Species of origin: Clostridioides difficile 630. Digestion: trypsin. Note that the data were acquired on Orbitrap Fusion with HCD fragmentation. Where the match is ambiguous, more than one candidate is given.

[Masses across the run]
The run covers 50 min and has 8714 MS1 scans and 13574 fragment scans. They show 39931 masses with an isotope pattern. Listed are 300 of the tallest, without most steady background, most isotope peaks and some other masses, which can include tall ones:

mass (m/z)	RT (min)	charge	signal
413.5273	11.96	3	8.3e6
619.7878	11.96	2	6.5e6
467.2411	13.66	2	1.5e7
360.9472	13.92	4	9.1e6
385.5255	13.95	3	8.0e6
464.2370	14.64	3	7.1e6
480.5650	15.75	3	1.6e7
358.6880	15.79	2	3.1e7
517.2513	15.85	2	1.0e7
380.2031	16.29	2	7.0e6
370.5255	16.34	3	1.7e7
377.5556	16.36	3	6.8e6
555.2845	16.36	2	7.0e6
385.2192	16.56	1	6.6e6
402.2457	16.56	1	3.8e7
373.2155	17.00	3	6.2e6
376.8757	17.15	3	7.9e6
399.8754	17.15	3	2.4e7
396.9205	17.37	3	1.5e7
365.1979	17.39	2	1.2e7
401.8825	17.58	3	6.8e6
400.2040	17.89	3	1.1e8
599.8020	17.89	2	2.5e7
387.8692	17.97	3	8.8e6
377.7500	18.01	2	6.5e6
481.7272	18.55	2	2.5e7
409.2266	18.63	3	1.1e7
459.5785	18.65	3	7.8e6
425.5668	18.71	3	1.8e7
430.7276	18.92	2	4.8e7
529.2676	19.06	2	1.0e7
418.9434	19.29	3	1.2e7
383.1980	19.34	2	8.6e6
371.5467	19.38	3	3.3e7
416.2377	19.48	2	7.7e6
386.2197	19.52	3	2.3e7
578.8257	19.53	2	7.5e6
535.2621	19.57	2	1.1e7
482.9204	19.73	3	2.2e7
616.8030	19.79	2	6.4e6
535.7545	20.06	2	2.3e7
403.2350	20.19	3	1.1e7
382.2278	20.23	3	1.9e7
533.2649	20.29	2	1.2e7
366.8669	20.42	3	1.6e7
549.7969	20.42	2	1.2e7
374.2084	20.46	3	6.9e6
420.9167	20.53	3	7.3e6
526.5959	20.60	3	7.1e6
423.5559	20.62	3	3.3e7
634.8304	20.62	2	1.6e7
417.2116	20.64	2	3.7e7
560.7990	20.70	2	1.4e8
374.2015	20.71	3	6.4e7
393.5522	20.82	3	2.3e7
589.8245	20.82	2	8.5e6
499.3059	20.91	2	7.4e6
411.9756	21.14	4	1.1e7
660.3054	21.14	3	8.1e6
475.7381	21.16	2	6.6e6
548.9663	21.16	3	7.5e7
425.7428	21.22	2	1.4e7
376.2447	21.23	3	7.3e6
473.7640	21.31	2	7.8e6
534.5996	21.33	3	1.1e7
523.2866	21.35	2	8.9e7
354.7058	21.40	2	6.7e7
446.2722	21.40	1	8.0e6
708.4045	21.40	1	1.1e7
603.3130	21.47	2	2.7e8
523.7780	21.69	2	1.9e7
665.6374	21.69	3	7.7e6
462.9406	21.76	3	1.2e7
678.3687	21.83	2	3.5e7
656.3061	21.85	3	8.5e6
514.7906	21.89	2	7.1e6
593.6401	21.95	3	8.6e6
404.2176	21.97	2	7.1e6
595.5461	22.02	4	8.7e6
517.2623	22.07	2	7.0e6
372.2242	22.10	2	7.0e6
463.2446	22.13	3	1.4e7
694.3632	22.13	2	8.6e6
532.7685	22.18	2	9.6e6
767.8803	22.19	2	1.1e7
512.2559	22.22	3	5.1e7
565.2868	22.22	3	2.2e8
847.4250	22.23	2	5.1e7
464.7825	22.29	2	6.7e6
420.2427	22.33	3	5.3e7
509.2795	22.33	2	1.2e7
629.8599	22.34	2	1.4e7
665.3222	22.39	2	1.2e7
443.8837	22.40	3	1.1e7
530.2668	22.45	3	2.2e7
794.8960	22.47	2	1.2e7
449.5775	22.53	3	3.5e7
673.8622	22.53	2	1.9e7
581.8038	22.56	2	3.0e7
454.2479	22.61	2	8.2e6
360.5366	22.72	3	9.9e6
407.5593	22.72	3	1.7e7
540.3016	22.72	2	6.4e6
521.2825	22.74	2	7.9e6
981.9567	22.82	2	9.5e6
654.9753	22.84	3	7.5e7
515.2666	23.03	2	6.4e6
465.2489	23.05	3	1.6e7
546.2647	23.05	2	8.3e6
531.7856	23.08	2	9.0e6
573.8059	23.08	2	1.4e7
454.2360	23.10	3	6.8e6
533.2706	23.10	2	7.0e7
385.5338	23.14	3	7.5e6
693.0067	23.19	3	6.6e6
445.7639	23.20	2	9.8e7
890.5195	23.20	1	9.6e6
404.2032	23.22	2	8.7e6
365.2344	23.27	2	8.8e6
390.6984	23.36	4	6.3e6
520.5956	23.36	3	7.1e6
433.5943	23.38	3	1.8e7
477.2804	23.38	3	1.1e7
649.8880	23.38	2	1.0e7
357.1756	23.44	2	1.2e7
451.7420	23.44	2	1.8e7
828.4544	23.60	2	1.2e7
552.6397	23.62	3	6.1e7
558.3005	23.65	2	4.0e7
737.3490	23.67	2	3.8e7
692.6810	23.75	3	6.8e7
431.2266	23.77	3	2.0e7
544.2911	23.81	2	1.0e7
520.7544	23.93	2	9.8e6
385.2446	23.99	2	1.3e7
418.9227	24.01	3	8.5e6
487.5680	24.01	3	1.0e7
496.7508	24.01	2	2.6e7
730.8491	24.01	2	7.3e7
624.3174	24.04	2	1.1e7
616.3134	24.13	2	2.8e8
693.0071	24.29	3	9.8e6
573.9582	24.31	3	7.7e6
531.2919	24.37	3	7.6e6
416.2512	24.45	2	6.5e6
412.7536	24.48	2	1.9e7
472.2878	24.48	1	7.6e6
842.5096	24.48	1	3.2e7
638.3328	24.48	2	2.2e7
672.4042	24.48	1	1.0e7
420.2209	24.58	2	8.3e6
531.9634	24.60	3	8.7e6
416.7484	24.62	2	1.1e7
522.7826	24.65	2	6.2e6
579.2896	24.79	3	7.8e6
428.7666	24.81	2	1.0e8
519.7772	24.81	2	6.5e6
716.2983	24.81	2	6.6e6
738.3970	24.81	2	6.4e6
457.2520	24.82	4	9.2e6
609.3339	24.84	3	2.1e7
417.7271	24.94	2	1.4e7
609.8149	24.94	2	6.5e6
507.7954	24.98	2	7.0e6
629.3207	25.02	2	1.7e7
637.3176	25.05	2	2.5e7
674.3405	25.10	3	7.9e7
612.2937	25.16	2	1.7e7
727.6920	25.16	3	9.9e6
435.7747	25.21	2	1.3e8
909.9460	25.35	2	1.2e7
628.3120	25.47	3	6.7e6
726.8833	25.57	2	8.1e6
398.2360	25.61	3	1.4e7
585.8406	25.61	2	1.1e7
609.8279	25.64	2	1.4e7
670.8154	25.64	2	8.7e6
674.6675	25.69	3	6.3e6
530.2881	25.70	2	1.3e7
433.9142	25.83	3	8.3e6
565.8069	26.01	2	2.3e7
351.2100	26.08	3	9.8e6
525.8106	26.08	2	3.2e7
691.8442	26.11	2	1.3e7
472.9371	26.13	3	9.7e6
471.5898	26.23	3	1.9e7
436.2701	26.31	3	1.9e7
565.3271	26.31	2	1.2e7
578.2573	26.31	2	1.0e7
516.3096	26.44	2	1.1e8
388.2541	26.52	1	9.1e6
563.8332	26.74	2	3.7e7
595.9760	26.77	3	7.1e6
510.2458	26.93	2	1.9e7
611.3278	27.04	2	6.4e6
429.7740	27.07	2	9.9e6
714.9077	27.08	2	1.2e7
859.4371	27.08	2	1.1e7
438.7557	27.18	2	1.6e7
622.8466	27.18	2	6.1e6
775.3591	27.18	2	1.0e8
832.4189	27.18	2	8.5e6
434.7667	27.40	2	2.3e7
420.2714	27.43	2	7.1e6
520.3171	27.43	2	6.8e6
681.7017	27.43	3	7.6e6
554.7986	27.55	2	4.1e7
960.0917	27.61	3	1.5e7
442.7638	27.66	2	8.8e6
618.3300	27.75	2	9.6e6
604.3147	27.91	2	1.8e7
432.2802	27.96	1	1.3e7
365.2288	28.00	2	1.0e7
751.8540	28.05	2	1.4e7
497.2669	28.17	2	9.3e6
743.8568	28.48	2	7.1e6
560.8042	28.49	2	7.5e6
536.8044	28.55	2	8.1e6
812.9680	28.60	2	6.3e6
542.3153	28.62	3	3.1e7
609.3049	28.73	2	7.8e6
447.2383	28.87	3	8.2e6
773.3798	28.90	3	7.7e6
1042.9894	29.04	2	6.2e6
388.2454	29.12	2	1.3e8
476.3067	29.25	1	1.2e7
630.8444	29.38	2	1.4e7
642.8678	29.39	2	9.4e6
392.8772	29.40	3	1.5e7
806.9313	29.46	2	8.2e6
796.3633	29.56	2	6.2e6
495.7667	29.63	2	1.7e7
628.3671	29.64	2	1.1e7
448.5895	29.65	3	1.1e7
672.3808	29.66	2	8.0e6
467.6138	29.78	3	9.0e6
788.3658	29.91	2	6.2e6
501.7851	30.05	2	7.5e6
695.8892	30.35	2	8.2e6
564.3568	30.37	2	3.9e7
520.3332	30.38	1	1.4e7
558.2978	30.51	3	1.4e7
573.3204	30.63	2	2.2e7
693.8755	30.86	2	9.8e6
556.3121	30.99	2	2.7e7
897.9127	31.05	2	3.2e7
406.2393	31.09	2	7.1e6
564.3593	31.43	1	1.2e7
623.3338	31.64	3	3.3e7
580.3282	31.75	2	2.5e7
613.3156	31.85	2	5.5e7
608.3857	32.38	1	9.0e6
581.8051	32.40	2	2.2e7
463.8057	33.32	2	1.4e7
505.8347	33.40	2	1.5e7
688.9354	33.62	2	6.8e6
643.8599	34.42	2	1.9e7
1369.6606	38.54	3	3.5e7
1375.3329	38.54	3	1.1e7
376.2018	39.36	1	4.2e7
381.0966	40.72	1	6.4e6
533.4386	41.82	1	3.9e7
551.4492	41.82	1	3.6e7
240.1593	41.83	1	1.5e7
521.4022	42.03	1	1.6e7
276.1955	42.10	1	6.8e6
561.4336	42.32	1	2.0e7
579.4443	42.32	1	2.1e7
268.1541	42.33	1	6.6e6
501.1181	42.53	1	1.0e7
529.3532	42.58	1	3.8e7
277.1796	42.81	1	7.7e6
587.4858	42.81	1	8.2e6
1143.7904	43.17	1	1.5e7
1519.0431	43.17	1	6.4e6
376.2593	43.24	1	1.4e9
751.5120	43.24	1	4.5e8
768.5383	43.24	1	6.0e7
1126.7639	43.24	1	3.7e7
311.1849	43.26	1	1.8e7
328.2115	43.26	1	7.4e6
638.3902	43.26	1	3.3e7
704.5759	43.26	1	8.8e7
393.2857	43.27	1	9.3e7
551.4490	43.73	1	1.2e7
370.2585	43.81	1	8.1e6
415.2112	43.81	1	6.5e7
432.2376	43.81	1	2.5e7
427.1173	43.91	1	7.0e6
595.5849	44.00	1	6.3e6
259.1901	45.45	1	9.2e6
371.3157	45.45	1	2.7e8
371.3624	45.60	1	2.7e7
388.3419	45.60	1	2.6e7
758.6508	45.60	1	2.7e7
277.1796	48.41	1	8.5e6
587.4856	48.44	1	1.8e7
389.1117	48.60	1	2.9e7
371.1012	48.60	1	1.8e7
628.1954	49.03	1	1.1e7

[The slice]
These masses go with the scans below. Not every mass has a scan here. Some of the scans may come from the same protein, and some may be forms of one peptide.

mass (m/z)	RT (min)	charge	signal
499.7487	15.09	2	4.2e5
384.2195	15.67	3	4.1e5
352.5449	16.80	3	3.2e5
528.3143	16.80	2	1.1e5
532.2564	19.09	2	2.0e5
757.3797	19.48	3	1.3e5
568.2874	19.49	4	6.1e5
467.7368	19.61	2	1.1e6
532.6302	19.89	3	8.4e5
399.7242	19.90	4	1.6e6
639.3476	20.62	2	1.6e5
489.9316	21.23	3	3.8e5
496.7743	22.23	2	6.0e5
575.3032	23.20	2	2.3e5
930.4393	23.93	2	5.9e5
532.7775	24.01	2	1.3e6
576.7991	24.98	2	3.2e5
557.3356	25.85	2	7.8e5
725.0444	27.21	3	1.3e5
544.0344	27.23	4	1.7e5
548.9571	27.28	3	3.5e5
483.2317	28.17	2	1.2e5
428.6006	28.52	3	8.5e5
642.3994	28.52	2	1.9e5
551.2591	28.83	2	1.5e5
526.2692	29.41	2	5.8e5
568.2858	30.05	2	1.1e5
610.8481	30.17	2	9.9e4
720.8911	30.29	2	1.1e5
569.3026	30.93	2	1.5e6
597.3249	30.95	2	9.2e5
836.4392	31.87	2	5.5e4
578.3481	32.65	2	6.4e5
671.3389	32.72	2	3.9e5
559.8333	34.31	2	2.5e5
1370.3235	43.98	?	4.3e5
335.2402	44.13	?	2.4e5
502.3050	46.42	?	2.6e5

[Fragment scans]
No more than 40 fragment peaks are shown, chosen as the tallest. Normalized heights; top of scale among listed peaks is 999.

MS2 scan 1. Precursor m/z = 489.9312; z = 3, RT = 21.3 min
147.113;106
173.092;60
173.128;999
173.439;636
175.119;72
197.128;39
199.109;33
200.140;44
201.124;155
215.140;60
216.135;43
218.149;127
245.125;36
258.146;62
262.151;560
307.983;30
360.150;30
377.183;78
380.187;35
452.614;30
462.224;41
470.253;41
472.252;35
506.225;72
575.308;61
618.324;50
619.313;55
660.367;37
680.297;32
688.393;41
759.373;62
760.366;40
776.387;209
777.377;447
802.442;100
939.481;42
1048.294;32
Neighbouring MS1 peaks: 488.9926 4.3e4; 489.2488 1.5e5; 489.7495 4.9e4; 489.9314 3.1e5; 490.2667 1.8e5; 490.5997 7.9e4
Matched peaks:
m/z 147.113: y1 +K
m/z 218.149: y2 +A
m/z 462.224: y4 +DE
m/z 575.308: y5 +I
m/z 688.393: y6 +L
m/z 802.442: y7 +N
m/z 939.481: y8 +H
m/z 470.253: y8^2+
m/z 216.135: b2 +SK
m/z 173.092: b3^2+ +E
m/z 200.140: y2-H2O
m/z 201.124: y2-NH3
m/z 618.324: y11-NH3^2+
m/z 199.109: b2-NH3
What it could be:
  SKEIAHNLIDEAK, probability 0.99
Protein: Farnesyl diphosphate synthase (ispA, Q18B64)

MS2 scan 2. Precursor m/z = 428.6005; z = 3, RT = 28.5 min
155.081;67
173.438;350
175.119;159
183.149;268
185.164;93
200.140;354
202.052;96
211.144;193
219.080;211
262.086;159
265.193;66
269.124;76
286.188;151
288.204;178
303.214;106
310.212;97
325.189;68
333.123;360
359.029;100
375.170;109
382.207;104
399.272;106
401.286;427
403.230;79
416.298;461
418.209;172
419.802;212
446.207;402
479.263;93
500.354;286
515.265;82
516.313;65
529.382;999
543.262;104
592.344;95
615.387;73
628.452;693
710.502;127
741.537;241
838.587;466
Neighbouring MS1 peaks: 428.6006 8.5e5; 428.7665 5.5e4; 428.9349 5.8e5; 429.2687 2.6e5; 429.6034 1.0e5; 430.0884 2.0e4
Matched peaks:
m/z 303.214: y2 +RK
m/z 416.298: y3 +I
m/z 529.382: y4 +I
m/z 265.193: y4^2+
m/z 628.452: y5 +V
m/z 741.537: y6 +L
m/z 838.587: y7 +P
m/z 419.802: y7^2+
m/z 219.080: b2 +AM(ox)
m/z 333.123: b3 +N
m/z 446.207: b4 +L
m/z 543.262: b5 +P
m/z 286.188: y2-NH3
m/z 399.272: y3-NH3
m/z 200.140: y3-NH3^2+
m/z 155.081: b2-CH4SO
m/z 269.124: b3-CH4SO
m/z 382.207: b4-CH4SO
m/z 479.263: b5-CH4SO
m/z 592.344: b6-CH4SO
m/z 515.265: a5
m/z 183.149: LP-CO internal
m/z 211.144: LP internal
m/z 262.086: M(ox)N internal
m/z 310.212: PLV internal
m/z 325.189: NLP internal
m/z 375.170: M(ox)NL internal
What it could be:
  AM(ox)NLPLVIIRK, probability 0.99
Protein: Transcriptional regulator, Purine operon repressor (purR, Q181B6)

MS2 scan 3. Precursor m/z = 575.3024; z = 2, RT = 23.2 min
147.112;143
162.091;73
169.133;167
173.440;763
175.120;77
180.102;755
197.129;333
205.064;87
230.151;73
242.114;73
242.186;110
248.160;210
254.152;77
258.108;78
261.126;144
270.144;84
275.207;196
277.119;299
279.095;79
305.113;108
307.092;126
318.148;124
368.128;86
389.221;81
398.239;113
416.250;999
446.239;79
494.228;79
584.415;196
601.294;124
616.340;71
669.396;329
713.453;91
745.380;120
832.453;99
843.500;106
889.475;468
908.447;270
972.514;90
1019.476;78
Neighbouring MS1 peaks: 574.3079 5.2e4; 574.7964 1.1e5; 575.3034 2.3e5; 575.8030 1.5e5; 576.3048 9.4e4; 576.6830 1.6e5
Matched peaks:
m/z 147.112: y1 +K
m/z 248.160: y2 +T
m/z 416.250: y4 +PA
m/z 669.396: y7 +GPV
m/z 832.453: y8 +Y
m/z 889.475: y9 +G
m/z 261.126: b2 +IM(ox)
m/z 318.148: b3 +G
m/z 230.151: y2-H2O
m/z 398.239: y4-H2O
m/z 972.514: y10-CH4SO
m/z 1019.476: y10-NH3
m/z 197.129: b2-CH4SO
m/z 254.152: b3-CH4SO
m/z 270.144: PAT internal
m/z 368.128: M(ox)GY internal
What it could be:
  IM(ox)GYGPVPATK, probability 0.99
Protein: Acetyl-CoA acetyltransferase (thlA, Q18AR0)

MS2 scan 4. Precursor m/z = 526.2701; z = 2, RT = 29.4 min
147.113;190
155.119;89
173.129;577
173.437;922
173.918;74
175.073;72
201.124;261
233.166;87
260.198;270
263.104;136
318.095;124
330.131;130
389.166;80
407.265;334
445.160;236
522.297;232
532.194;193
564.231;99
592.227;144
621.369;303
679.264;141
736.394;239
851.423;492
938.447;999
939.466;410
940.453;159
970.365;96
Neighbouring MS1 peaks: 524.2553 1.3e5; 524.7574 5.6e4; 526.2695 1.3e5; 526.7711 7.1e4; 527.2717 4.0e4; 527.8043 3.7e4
Matched peaks:
m/z 147.113: y1 +K
m/z 260.198: y2 +L
m/z 407.265: y3 +F
m/z 522.297: y4 +D
m/z 621.369: y5 +V
m/z 736.394: y6 +D
m/z 851.423: y7 +D
m/z 938.447: y8 +S
m/z 201.124: b2 +LS
m/z 173.129: a2
m/z 263.104: DF internal
m/z 318.095: SDD internal
m/z 330.131: DDV internal
m/z 445.160: DDVD internal
What it could be:
  LSDDVDFLK, probability 0.99
Protein: Farnesyl diphosphate synthase (ispA, Q18B64)

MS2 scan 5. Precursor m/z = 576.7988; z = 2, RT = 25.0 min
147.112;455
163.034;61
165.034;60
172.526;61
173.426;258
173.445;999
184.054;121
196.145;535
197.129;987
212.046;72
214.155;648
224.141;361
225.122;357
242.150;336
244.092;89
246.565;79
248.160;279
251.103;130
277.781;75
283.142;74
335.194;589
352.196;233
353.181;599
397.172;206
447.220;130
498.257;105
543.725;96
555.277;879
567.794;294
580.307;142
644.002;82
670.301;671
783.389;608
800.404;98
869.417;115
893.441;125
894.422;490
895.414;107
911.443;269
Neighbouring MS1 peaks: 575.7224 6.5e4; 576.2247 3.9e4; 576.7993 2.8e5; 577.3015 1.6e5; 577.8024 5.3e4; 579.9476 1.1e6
Matched peaks:
m/z 147.112: y1 +K
m/z 248.160: y2 +T
m/z 335.194: y3 +S
m/z 498.257: y4 +Y
m/z 555.277: y5 +G
m/z 670.301: y6 +D
m/z 783.389: y7 +L
m/z 911.443: y8 +Q
m/z 242.150: b2 +QL
m/z 893.441: y8-H2O
m/z 894.422: y8-NH3
m/z 447.220: y8-H2O^2+
m/z 224.141: b2-H2O
m/z 225.122: b2-NH3
m/z 352.196: b3-H2O
m/z 353.181: b3-NH3
m/z 580.307: b5-H2O
m/z 214.155: a2
m/z 567.794: precursor-H2O^2+
m/z 251.103: YS internal
What it could be:
  QLQLDGYSTK, probability 0.99
Protein: DNA polymerase III subunit delta (CD630_24740, Q182G0)

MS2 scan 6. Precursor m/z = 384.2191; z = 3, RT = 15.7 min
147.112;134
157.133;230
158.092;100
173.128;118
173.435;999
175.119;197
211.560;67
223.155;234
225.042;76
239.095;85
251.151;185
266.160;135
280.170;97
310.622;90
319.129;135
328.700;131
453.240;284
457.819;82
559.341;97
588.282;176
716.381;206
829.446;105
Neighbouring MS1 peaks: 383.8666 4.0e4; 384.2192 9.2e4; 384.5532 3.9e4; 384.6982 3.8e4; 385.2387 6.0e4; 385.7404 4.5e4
Matched peaks: -
What it could be: no confident match

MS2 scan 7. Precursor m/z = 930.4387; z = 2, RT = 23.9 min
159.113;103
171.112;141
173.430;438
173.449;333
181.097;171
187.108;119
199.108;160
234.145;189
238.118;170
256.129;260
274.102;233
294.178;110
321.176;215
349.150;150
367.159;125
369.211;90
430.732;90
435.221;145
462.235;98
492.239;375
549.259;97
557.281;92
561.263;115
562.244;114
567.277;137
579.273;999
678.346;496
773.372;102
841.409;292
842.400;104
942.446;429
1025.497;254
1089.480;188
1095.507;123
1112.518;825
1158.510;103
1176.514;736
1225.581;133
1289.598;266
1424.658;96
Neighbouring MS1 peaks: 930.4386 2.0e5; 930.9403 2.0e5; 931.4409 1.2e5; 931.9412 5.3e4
Matched peaks:
m/z 234.145: y2 +SK
m/z 321.176: y3 +S
m/z 435.221: y4 +N
m/z 492.239: y5 +G
m/z 579.273: y6 +S
m/z 678.346: y7 +V
m/z 841.409: y8 +Y
m/z 942.446: y9 +T
m/z 1089.480: y10 +M(ox)
m/z 1176.514: y11 +S
m/z 1289.598: y12 +L
m/z 187.108: b2 +VS
m/z 561.263: y6-H2O
m/z 562.244: y6-NH3
m/z 1112.518: y11-CH4SO
m/z 1158.510: y11-H2O
m/z 159.113: a2
m/z 171.112: PT-CO internal
m/z 181.097: PT-H2O internal
m/z 199.108: PT internal
m/z 238.118: GPT-H2O internal
m/z 256.129: GPT internal
m/z 274.102: SEG internal
m/z 369.211: GPTL internal
What it could be:
  VSEGPTLSM(ox)TYVSGNSSK, probability 0.99
Protein: Transcriptional regulator, Purine operon repressor (purR, Q181B6)

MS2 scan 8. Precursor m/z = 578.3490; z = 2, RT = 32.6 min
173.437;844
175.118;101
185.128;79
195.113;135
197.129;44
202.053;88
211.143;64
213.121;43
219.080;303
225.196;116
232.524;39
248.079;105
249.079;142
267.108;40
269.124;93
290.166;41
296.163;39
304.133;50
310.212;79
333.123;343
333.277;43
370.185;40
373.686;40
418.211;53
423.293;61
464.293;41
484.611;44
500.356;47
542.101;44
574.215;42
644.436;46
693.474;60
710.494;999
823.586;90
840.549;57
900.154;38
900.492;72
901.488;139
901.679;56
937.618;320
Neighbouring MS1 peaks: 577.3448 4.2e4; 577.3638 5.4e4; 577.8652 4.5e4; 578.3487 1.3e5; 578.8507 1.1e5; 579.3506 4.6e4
Against scan 2, this peptide measures about 128.10 Da lighter. Shared peaks include that scan's b2 and b3. Shifted by that mass: that scan's y2 to 175.118 (y1 here), y5 to 500.356 (y4 here), y7 to 710.494 (y6 here).
Matched peaks:
m/z 175.118: y1 +R
m/z 500.356: y4 +VII
m/z 710.494: y6 +PL
m/z 937.618: y8 +NL
m/z 219.080: b2 +AM(ox)
m/z 333.123: b3 +N
m/z 269.124: b3-CH4SO
m/z 211.143: LP internal
m/z 310.212: PLV internal
What it could be:
  AM(ox)NLPLVIIR, probability 0.99
Protein: Transcriptional regulator, Purine operon repressor (purR, Q181B6)

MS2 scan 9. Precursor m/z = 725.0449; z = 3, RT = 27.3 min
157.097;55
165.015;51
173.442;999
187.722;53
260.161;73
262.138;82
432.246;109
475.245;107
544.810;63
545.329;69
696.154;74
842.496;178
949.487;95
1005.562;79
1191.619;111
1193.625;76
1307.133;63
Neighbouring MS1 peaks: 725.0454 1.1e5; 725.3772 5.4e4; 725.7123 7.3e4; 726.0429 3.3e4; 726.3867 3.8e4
Matched peaks:
m/z 262.138: y2 +DK
m/z 432.246: y4 +GL
m/z 545.329: y5 +L
m/z 842.496: y8 +PSL
m/z 1005.562: y9 +Y
m/z 1193.625: y11 +ST
m/z 157.097: b2 +VG
m/z 544.810: y10-H2O^2+
What it could be:
  VGSDIENHKSTYPSLLGLDK, probability 0.90
Protein: Farnesyl diphosphate synthase (ispA, Q18B64)

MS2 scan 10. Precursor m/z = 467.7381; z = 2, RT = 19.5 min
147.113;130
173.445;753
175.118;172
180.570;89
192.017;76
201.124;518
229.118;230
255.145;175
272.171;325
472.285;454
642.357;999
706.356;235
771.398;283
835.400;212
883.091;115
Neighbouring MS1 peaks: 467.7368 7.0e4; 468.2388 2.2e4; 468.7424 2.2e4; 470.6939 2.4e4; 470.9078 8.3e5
Matched peaks:
m/z 175.118: y1 +R
m/z 272.171: y2 +P
m/z 472.285: y4 +SL
m/z 706.356: y6 +SM(ox)
m/z 835.400: y7 +E
m/z 229.118: b2 +VE
m/z 255.145: y2-NH3
m/z 642.357: y6-CH4SO
m/z 771.398: y7-CH4SO
m/z 201.124: a2
What it could be:
  VESM(ox)SLPR, probability 0.95
Protein: Transcriptional regulator, Purine operon repressor (purR, Q181B6)

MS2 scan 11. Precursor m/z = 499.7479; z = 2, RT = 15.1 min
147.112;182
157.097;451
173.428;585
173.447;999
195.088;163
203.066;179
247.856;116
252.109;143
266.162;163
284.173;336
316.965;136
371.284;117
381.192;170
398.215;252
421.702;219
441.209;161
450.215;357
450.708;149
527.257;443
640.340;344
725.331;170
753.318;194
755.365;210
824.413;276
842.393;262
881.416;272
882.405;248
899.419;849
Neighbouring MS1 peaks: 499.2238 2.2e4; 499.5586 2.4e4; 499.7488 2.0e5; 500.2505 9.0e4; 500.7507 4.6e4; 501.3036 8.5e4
Matched peaks:
m/z 147.112: y1 +K
m/z 284.173: y2 +H
m/z 398.215: y3 +N
m/z 527.257: y4 +E
m/z 640.340: y5 +I
m/z 755.365: y6 +D
m/z 842.393: y7 +S
m/z 421.702: y7^2+
m/z 899.419: y8 +G
m/z 450.215: y8^2+
m/z 157.097: b2 +VG
m/z 266.162: y2-H2O
m/z 381.192: y3-NH3
m/z 881.416: y8-H2O
m/z 882.405: y8-NH3
m/z 441.209: y8-H2O^2+
m/z 203.066: SD internal
m/z 252.109: NH internal
What it could be:
  VGSDIENHK, probability 0.99
Protein: Farnesyl diphosphate synthase (ispA, Q18B64)

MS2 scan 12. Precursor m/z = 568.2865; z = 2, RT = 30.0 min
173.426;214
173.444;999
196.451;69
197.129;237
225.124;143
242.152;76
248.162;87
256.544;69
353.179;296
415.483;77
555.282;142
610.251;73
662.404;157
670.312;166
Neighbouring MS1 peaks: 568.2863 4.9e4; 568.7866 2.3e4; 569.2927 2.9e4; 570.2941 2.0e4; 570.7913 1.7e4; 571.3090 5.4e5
Against scan 5, this peptide measures about 17.02 Da lighter. Shared peaks include scan 5's y2, y5 and y6. Shifted by that mass: that scan's b2 to 225.124.
Matched peaks:
m/z 248.162: y2 +TK
m/z 555.282: y5 +GYS
m/z 670.312: y6 +D
m/z 225.124: b2 +(pyro)-QL
m/z 353.179: b3 +Q
m/z 197.129: a2
What it could be:
  (pyro)-QLQLDGYSTK, probability 0.99
Protein: DNA polymerase III subunit delta (CD630_24740, Q182G0)

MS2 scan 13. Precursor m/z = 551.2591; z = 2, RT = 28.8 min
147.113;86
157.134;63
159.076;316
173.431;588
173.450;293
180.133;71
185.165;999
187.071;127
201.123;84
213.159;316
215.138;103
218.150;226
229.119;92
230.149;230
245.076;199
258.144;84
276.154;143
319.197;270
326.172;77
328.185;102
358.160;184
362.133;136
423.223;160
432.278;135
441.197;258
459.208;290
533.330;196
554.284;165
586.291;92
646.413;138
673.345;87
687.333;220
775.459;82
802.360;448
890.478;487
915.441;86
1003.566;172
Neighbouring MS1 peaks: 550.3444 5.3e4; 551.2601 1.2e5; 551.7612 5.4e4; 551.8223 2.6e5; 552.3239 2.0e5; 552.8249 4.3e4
Matched peaks:
m/z 147.113: y1 +K
m/z 276.154: y2 +E
m/z 423.223: y3 +F
m/z 586.291: y4 +Y
m/z 687.333: y5 +T
m/z 802.360: y6 +D
m/z 915.441: y7 +I
m/z 187.071: b2 +DA
m/z 258.144: y2-H2O
m/z 159.076: a2
What it could be:
  DAIDTYFEK, probability 0.99
Protein: GTPase Der (der, Q182W6)

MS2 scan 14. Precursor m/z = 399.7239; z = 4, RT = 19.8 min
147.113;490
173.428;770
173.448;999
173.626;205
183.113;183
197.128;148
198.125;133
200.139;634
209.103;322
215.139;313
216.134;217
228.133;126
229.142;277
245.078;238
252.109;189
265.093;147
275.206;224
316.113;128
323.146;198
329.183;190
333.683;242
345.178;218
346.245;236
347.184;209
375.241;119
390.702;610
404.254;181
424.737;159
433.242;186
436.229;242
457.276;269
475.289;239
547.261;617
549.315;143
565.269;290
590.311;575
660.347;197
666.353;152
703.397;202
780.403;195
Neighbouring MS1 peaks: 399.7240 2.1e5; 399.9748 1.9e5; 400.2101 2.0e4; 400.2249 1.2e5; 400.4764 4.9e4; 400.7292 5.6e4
Against scan 1, this peptide measures about 128.09 Da heavier. The peaks in common include that scan's b2 and y1. Shifted by that mass: that scan's y2 to 346.245 (y3 here), y4 to 590.311 (y5 here), y5 to 703.397 (y6 here).
Matched peaks:
m/z 147.113: y1 +K
m/z 275.206: y2 +K
m/z 346.245: y3 +A
m/z 173.626: y3^2+
m/z 475.289: y4 +E
m/z 590.311: y5 +D
m/z 703.397: y6 +I
m/z 216.134: b2 +SK
m/z 345.178: b3 +E
m/z 666.353: b6 +IAH
m/z 333.683: b6^2+
m/z 780.403: b7 +N
m/z 390.702: b7^2+
m/z 457.276: y4-H2O
m/z 229.142: y4-H2O^2+
m/z 198.125: b2-H2O
m/z 316.113: DEA internal
m/z 323.146: AHN internal
m/z 329.183: EAK internal
m/z 436.229: IAHN internal
What it could be:
  SKEIAHNLIDEAKK, probability 0.99
Protein: Farnesyl diphosphate synthase (ispA, Q18B64)

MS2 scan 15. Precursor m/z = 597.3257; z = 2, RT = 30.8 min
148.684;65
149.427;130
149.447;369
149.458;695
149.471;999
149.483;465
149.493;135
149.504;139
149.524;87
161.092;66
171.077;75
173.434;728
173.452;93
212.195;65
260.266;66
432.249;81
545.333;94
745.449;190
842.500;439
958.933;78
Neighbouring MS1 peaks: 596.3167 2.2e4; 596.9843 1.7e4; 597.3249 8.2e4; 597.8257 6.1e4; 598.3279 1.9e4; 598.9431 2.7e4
Against scan 9, the neutral mass is about 979.48 Da lighter. Shared peaks include that scan's y4, y5 and y8.
Matched peaks:
m/z 432.249: y4
m/z 545.333: y5 +L
m/z 745.449: y7 +SL
m/z 842.500: y8 +P
m/z 171.077: b2-H2O
m/z 161.092: a2
What it could be:
  STYPSLLGLDK, probability 0.90
Protein: Farnesyl diphosphate synthase (ispA, Q18B64)

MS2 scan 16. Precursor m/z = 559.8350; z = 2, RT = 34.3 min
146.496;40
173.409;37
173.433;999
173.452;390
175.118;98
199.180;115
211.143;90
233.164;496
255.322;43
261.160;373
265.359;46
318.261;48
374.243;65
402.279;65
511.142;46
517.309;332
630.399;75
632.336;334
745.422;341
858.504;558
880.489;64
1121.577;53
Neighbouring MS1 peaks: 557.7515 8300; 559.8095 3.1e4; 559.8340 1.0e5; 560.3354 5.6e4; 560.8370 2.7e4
Matched peaks:
m/z 175.118: y1 +R
m/z 517.309: y5
m/z 632.336: y6 +D
m/z 745.422: y7 +I
m/z 858.504: y8 +L
m/z 261.160: b2 +FL
m/z 374.243: b3 +L
m/z 233.164: a2
What it could be:
  FLLIDTAGLR, probability 0.99
Protein: GTPase Der (der, Q182W6)

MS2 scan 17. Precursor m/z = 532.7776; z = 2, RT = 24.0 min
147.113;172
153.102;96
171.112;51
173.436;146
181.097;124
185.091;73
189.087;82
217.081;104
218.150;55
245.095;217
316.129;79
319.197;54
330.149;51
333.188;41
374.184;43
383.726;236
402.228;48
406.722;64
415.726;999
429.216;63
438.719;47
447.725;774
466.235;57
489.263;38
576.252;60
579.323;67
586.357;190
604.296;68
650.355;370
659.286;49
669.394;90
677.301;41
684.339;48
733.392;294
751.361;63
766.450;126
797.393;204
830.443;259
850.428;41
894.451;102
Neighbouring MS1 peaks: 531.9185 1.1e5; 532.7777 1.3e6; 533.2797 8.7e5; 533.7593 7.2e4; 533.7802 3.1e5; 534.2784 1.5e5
Matched peaks:
m/z 147.113: y1 +K
m/z 218.150: y2 +A
m/z 319.197: y3 +T
m/z 466.235: y4 +M(ox)
m/z 579.323: y5 +L
m/z 650.355: y6 +A
m/z 797.393: y7 +M(ox)
m/z 894.451: y8 +P
m/z 447.725: y8^2+
m/z 171.112: b2 +GI
m/z 586.357: y6-CH4SO
m/z 733.392: y7-CH4SO
m/z 830.443: y8-CH4SO
m/z 415.726: y8-CH4SO^2+
m/z 438.719: y8-H2O^2+
m/z 153.102: b2-H2O
m/z 429.216: IPM(ox)A internal
m/z 576.252: PM(ox)ALM(ox) internal
m/z 677.301: PM(ox)ALM(ox)T internal
What it could be:
  GIPM(ox)ALM(ox)TAK, probability 0.99
Protein: Transcriptional regulator, Purine operon repressor (purR, Q181B6)

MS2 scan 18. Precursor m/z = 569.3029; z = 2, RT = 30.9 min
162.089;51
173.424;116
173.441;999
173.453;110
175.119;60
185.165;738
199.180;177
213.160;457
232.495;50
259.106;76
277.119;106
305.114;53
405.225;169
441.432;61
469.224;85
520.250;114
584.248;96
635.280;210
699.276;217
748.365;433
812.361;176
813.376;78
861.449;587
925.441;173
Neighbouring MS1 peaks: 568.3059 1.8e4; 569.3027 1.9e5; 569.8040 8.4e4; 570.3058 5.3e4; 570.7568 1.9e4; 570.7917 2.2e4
Matched peaks:
m/z 175.119: y1 +R
m/z 469.224: y3 +FM(ox)
m/z 584.248: y4 +D
m/z 699.276: y5 +D
m/z 812.361: y6 +I
m/z 925.441: y7 +I
m/z 213.160: b2 +VI
m/z 405.225: y3-CH4SO
m/z 520.250: y4-CH4SO
m/z 635.280: y5-CH4SO
m/z 748.365: y6-CH4SO
m/z 861.449: y7-CH4SO
m/z 185.165: a2
What it could be:
  VIIIDDFM(ox)R, probability 0.99
Protein: Transcriptional regulator, Purine operon repressor (purR, Q181B6)

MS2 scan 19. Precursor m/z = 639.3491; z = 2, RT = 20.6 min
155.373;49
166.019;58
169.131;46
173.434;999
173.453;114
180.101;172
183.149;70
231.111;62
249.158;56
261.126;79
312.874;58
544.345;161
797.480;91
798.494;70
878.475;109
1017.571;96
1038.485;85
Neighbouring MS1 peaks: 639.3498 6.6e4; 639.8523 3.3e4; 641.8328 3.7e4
Against scan 3, the neutral mass is about 128.09 Da heavier. Shared peaks include scan 3's b2. Shifted by that mass: that scan's y4 to 544.345 (y5 here), y7 to 797.480 (y8 here), y9 to 1017.571 (y10 here).
Matched peaks:
m/z 544.345: y5
m/z 797.480: y8 +GPV
m/z 1017.571: y10 +GY
m/z 261.126: b2 +IM(ox)
What it could be:
  IM(ox)GYGPVPATKK, probability 0.90
Protein: Acetyl-CoA acetyltransferase (thlA, Q18AR0)

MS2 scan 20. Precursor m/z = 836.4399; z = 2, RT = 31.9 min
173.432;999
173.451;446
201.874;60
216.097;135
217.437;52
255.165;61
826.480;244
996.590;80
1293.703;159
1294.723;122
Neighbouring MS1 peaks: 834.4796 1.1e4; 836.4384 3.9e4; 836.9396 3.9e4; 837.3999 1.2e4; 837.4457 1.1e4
Matched peaks:
m/z 826.480: y8
m/z 996.590: y10 +GI
m/z 1293.703: y13 +PAE
m/z 216.097: b2 +SQ
What it could be:
  SQYPAEGIPEIALAGR, probability 0.90
Protein: Probable GTP-binding protein EngB (engB, Q180E5)

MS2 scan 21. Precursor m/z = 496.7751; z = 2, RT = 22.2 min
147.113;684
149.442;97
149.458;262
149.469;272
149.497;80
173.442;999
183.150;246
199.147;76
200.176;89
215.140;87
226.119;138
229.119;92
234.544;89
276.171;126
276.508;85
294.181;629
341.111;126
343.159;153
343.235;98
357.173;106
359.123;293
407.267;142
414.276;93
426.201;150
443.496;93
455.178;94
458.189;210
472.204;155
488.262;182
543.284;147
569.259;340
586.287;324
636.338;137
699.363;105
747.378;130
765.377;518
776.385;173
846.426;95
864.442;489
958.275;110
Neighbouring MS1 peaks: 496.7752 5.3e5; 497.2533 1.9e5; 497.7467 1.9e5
Matched peaks:
m/z 147.113: y1 +K
m/z 294.181: y2 +F
m/z 407.267: y3 +I
m/z 636.338: y5 +ND
m/z 765.377: y6 +E
m/z 864.442: y7 +V
m/z 586.287: b5
m/z 699.363: b6 +I
m/z 846.426: b7 +F
m/z 276.171: y2-H2O
m/z 747.378: y6-H2O
m/z 569.259: b5-NH3
m/z 200.176: a2
m/z 488.262: precursor-NH3^2+
m/z 229.119: VE internal
m/z 343.159: VEN internal
m/z 458.189: VEND internal
m/z 472.204: ENDI internal
What it could be:
  KVENDIFK, probability 0.99
Protein: DNA polymerase III subunit delta (CD630_24740, Q182G0)

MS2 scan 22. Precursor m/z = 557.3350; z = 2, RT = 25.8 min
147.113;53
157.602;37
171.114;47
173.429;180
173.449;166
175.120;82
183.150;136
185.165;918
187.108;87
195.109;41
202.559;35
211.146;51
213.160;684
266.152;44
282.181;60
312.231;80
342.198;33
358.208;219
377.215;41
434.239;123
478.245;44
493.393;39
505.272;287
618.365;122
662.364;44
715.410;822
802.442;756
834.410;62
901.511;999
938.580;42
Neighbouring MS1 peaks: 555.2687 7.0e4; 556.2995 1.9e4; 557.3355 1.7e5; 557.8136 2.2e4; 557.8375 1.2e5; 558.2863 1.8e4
Matched peaks:
m/z 175.120: y1 +R
m/z 377.215: y3 +TT
m/z 434.239: y4 +G
m/z 505.272: y5 +A
m/z 618.365: y6 +I
m/z 715.410: y7 +P
m/z 358.208: y7^2+
m/z 802.442: y8 +S
m/z 901.511: y9 +V
m/z 213.160: b2 +VI
m/z 312.231: b3 +V
m/z 185.165: a2
m/z 183.150: PI-CO internal
m/z 187.108: VS internal
m/z 211.146: PI internal
m/z 282.181: PIA internal
What it could be:
  VIVSPIAGTTR, probability 0.99
Protein: GTPase Der (der, Q182W6)

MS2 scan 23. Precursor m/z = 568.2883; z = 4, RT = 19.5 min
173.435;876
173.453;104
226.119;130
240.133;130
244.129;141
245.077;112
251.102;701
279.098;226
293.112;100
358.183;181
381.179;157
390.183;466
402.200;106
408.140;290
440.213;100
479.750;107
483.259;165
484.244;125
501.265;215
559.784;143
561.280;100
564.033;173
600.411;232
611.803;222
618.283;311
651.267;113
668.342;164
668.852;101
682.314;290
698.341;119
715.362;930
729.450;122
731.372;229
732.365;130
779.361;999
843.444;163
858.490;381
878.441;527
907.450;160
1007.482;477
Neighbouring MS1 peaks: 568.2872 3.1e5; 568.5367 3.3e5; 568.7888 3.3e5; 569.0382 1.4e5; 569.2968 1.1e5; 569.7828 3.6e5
Matched peaks:
m/z 682.314: y6
m/z 779.361: y7 +P
m/z 390.183: y7^2+
m/z 907.450: y8 +K
m/z 402.200: b4
m/z 501.265: b5 +V
m/z 715.362: b7 +VD
m/z 358.183: b7^2+
m/z 843.444: b8 +K
m/z 479.750: b9^2+ +D
m/z 381.179: y7-H2O^2+
m/z 483.259: b5-H2O
m/z 484.244: b5-NH3
m/z 698.341: b7-NH3
m/z 564.033: precursor-NH3^4+
m/z 244.129: DK internal
m/z 245.077: DE internal
m/z 293.112: EY internal
m/z 408.140: DEY internal
What it could be:
  KGDTVVDKDEYIKPGTTM(ox)EK, probability 0.90
Protein: Acetyl-CoA acetyltransferase (thlA, Q18AR0)

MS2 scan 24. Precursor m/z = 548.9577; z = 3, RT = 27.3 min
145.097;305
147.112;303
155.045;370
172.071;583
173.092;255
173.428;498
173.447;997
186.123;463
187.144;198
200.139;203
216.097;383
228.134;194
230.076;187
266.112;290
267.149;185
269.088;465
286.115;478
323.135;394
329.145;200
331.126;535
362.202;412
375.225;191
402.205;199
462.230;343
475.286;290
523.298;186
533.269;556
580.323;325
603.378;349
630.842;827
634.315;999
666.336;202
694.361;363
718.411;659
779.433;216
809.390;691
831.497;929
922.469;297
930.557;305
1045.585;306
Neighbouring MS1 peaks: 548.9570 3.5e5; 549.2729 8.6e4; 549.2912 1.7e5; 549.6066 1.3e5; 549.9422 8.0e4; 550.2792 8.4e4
Matched peaks:
m/z 147.112: y1 +K
m/z 362.202: y3 +SQ
m/z 475.286: y4 +L
m/z 603.378: y5 +K
m/z 718.411: y6 +D
m/z 831.497: y7 +I
m/z 930.557: y8 +V
m/z 1045.585: y9 +D
m/z 523.298: y9^2+
m/z 580.323: y10^2+ +N
m/z 630.842: y11^2+ +T
m/z 172.071: b2 +GN
m/z 286.115: b3 +N
m/z 173.092: y3-NH3^2+
m/z 155.045: b2-NH3
m/z 269.088: b3-NH3
m/z 216.097: TN internal
m/z 230.076: ND internal
m/z 329.145: NDV internal
m/z 331.126: TND internal
What it could be:
  GNNVTNDVIDKLSQK, probability 0.99
Protein: DNA polymerase III subunit delta (CD630_24740, Q182G0)

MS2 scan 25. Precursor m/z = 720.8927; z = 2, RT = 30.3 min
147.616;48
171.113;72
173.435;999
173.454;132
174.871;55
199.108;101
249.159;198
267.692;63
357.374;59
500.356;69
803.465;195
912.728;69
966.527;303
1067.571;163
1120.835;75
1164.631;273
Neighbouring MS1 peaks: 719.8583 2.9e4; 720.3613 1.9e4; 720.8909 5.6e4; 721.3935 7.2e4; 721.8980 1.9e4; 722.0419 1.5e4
Matched peaks:
m/z 500.356: y4
m/z 803.465: y7 +SSE
m/z 966.527: y8 +Y
m/z 1067.571: y9 +T
m/z 1164.631: y10 +P
m/z 249.159: a2
m/z 171.113: PT-CO internal
m/z 199.108: PT internal
What it could be:
  YIPTYSSEIVLR, probability 0.90
Protein: Allophanate hydrolase subunit 2 (CD630_13870, Q18BQ7)

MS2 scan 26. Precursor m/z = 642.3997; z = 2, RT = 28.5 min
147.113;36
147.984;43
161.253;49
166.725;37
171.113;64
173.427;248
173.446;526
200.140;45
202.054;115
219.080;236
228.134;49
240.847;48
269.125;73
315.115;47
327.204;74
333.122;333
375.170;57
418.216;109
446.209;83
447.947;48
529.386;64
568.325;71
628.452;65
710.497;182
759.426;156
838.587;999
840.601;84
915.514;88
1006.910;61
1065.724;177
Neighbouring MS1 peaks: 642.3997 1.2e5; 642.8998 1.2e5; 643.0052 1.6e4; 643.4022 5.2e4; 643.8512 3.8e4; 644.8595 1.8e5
Same neutral mass as scan 2, in a different charge state and at about the same time. Recurring here: that scan's b2, b3, b4, y4, y5 and y7.
Matched peaks:
m/z 147.113: y1 +K
m/z 529.386: y4 +IIR
m/z 628.452: y5 +V
m/z 838.587: y7 +PL
m/z 1065.724: y9 +NL
m/z 219.080: b2 +AM(ox)
m/z 333.122: b3 +N
m/z 446.209: b4 +L
m/z 269.125: b3-CH4SO
m/z 315.115: b3-H2O
m/z 418.216: a4
m/z 200.140: NL-CO internal
m/z 228.134: NL internal
m/z 375.170: M(ox)NL internal
What it could be:
  AM(ox)NLPLVIIRK, probability 0.99
Protein: Transcriptional regulator, Purine operon repressor (purR, Q181B6)

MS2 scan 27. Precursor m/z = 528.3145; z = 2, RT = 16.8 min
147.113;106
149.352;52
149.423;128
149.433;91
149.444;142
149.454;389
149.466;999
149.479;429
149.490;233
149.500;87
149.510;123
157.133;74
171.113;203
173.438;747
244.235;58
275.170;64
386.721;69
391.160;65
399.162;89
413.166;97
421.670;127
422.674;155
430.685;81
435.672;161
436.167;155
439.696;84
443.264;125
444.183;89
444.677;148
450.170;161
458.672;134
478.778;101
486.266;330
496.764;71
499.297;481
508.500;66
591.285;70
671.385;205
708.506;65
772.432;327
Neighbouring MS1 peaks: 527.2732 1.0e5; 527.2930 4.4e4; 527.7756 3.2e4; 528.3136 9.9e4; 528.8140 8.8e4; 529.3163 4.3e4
Matched peaks:
m/z 147.113: y1 +K
m/z 275.170: y3 +AG
m/z 486.266: y5 +PN
m/z 671.385: y7 +GK
m/z 772.432: y8 +T
m/z 386.721: y8^2+
m/z 443.264: y9^2+ +I
m/z 478.778: y10^2+ +A
m/z 171.113: b2 +VA
What it could be:
  VAITGKPNAGK, probability 0.99
Protein: GTPase Der (der, Q182W6)

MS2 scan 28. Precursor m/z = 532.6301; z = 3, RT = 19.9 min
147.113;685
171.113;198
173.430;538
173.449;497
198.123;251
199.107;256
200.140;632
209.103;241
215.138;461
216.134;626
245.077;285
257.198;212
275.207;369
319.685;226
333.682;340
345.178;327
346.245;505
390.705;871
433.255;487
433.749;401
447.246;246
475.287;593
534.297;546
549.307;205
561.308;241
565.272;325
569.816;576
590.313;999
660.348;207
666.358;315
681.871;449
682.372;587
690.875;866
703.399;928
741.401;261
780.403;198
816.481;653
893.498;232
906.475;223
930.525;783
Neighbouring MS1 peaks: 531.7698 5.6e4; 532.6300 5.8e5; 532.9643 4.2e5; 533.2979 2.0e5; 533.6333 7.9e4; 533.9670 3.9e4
The same neutral mass as scan 14, at another charge and at about the same time. Shared peaks include that scan's b7, b7^2+, y1, y2, y3, y4, y5 and y6.
Matched peaks:
m/z 147.113: y1 +K
m/z 275.207: y2 +K
m/z 346.245: y3 +A
m/z 475.287: y4 +E
m/z 590.313: y5 +D
m/z 703.399: y6 +I
m/z 816.481: y7 +L
m/z 930.525: y8 +N
m/z 534.297: y9^2+ +H
m/z 569.816: y10^2+ +A
m/z 690.875: y12^2+ +EI
m/z 216.134: b2 +SK
m/z 345.178: b3 +E
m/z 666.358: b6 +IAH
m/z 333.682: b6^2+
m/z 780.403: b7 +N
m/z 390.705: b7^2+
m/z 447.246: b8^2+ +L
m/z 561.308: b10^2+ +ID
m/z 257.198: y2-H2O
m/z 681.871: y12-H2O^2+
m/z 682.372: y12-NH3^2+
m/z 198.123: b2-H2O
m/z 199.107: b2-NH3
m/z 200.140: AK internal
m/z 209.103: AH internal
m/z 245.077: DE internal
What it could be:
  SKEIAHNLIDEAKK, probability 0.99
Protein: Farnesyl diphosphate synthase (ispA, Q18B64)

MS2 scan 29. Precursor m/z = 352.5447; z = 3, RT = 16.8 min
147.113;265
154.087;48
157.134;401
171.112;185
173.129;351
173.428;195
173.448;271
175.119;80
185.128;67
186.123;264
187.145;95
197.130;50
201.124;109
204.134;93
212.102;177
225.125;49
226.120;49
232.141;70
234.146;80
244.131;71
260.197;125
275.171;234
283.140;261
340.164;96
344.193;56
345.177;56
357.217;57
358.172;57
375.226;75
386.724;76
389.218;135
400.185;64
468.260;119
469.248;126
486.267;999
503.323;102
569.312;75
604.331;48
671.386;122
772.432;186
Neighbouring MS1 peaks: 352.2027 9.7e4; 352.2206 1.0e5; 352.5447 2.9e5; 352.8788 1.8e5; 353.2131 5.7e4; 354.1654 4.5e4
The same neutral mass as scan 27, in a different charge state and at about the same time. Recurring here: scan 27's b2, y1, y3, y5, y7, y8 and y8^2+.
Matched peaks:
m/z 147.113: y1 +K
m/z 204.134: y2 +G
m/z 275.171: y3 +A
m/z 389.218: y4 +N
m/z 486.267: y5 +P
m/z 671.386: y7 +GK
m/z 772.432: y8 +T
m/z 386.724: y8^2+
m/z 171.112: b2 +VA
m/z 186.123: y2-H2O
m/z 469.248: y5-NH3
m/z 157.134: AI-CO internal
m/z 185.128: AI internal
m/z 212.102: PN internal
m/z 283.140: PNA internal
m/z 340.164: PNAG internal
What it could be:
  VAITGKPNAGK, probability 0.99
Protein: GTPase Der (der, Q182W6)

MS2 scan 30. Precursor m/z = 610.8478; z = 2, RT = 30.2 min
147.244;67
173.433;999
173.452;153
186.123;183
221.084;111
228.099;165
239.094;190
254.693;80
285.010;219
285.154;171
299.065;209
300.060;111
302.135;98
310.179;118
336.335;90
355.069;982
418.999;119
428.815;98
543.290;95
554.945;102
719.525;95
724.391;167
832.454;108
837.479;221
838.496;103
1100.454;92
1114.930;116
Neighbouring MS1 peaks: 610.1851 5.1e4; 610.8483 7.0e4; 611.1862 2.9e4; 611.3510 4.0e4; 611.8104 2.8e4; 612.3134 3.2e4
Matched peaks:
m/z 310.179: y2 +YK
m/z 724.391: y6
m/z 837.479: y7 +I
m/z 285.154: b3 +IGN
What it could be:
  IGNVISVDLYK, probability 0.85
  other, probability 0.15
Protein: Allophanate hydrolase subunit 2 (CD630_13870, Q18BQ7)

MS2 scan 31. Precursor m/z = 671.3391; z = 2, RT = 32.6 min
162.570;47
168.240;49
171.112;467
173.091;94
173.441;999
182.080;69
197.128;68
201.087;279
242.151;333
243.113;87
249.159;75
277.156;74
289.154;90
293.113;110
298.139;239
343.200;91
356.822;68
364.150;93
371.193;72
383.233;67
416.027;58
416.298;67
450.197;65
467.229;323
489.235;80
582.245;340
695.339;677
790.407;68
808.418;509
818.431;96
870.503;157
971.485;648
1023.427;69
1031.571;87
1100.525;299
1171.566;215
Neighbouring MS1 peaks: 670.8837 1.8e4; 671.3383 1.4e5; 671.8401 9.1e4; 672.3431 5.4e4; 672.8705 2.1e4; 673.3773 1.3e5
Matched peaks:
m/z 182.080: y1 +Y
m/z 467.229: y3 +RE
m/z 582.245: y4 +D
m/z 695.339: y5 +I
m/z 808.418: y6 +I
m/z 971.485: y7 +Y
m/z 1100.525: y8 +E
m/z 1171.566: y9 +A
m/z 171.112: b2 +GL
m/z 242.151: b3 +A
m/z 371.193: b4 +E
m/z 1031.571: b9
m/z 293.113: y2-H2O
m/z 450.197: y3-NH3
m/z 790.407: y6-H2O
m/z 343.200: a4
m/z 173.091: AE-CO internal
m/z 201.087: AE internal
m/z 249.159: YI-CO internal
m/z 277.156: YI internal
m/z 364.150: AEY internal
What it could be:
  GLAEYIIDREY, probability 0.99
Protein: Farnesyl diphosphate synthase (ispA, Q18B64)

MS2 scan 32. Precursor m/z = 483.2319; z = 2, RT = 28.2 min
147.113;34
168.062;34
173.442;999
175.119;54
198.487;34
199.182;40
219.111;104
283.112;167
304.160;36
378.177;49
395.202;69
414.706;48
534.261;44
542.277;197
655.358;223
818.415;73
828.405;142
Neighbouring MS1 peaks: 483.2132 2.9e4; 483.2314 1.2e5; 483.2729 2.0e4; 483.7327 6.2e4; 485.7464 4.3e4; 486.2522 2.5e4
Matched peaks:
m/z 175.119: y1 +R
m/z 395.202: y3 +YG
m/z 542.277: y4 +F
m/z 655.358: y5 +L
m/z 818.415: y6 +Y
m/z 378.177: y3-NH3
m/z 283.112: a2
What it could be:
  M(ox)YLFYGR, probability 0.99
Protein: DNA polymerase III subunit delta (CD630_24740, Q182G0)

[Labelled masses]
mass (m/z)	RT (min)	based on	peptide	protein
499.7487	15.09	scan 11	VGSDIENHK	ispA
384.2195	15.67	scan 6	unknown	-
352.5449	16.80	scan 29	VAITGKPNAGK	der
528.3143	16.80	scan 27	VAITGKPNAGK	der
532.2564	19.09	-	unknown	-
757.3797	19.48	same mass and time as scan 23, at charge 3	KGDTVVDKDEYIKPGTTM(ox)EK	thlA
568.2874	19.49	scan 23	KGDTVVDKDEYIKPGTTM(ox)EK	thlA
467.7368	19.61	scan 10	VESM(ox)SLPR	purR
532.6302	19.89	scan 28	SKEIAHNLIDEAKK	ispA
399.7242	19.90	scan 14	SKEIAHNLIDEAKK	ispA
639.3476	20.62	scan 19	IM(ox)GYGPVPATKK	thlA
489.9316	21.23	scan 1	SKEIAHNLIDEAK	ispA
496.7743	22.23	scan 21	KVENDIFK	DNA polymerase III subunit delta (Q182G0)
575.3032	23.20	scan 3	IM(ox)GYGPVPATK	thlA
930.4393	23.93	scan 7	VSEGPTLSM(ox)TYVSGNSSK	purR
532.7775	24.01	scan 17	GIPM(ox)ALM(ox)TAK	purR
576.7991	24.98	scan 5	QLQLDGYSTK	DNA polymerase III subunit delta (Q182G0)
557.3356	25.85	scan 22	VIVSPIAGTTR	der
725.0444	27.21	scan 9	VGSDIENHKSTYPSLLGLDK	ispA
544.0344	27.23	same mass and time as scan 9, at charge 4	VGSDIENHKSTYPSLLGLDK	ispA
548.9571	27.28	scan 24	GNNVTNDVIDKLSQK	DNA polymerase III subunit delta (Q182G0)
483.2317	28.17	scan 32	M(ox)YLFYGR	DNA polymerase III subunit delta (Q182G0)
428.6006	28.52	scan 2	AM(ox)NLPLVIIRK	purR
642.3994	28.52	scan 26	AM(ox)NLPLVIIRK	purR
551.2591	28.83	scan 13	DAIDTYFEK	der
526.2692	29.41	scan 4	LSDDVDFLK	ispA
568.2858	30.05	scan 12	(pyro)-QLQLDGYSTK	DNA polymerase III subunit delta (Q182G0)
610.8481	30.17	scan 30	IGNVISVDLYK	Allophanate hydrolase subunit 2 (Q18BQ7)
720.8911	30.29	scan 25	YIPTYSSEIVLR	Allophanate hydrolase subunit 2 (Q18BQ7)
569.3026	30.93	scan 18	VIIIDDFM(ox)R	purR
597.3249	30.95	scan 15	STYPSLLGLDK	ispA
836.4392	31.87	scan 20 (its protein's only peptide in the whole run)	SQYPAEGIPEIALAGR	engB (rests on one peptide)
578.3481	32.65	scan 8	AM(ox)NLPLVIIR	purR
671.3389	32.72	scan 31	GLAEYIIDREY	ispA
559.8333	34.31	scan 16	FLLIDTAGLR	der
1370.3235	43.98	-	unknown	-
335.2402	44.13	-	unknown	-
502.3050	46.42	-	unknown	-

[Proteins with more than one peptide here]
- Scans 1, 4, 9, 11, 14, 15, 28 and 31: 7 peptides of Farnesyl diphosphate synthase (ispA, Q18B64). These scans cover residues 238-271 and 276-295 of its 295 residues.
- Scans 2, 7, 8, 10, 17, 18 and 26: 6 peptides of Transcriptional regulator, Purine operon repressor (purR, Q181B6). These scans cover residues 141-161, 165-190 and 199-207 of its 292 residues.
- Scans 3, 19 and 23: 3 peptides of Acetyl-CoA acetyltransferase (thlA, Q18AR0). These scans cover residues 208-227 and 287-298 of its 391 residues.
- Scans 5, 12, 21, 24 and 32: 4 peptides of DNA polymerase III subunit delta (CD630_24740, Q182G0). These scans cover residues 1-7, 187-209 and 255-264 of its 330 residues.
- Scans 13, 16, 22, 27 and 29: 4 peptides of GTPase Der (der, Q182W6). These scans cover residues 181-191, 204-223 and 228-237 of its 441 residues.
- Scans 25 and 30: 2 peptides of Allophanate hydrolase subunit 2 (CD630_13870, Q18BQ7). These scans cover residues 170-181 and 264-274 of its 328 residues.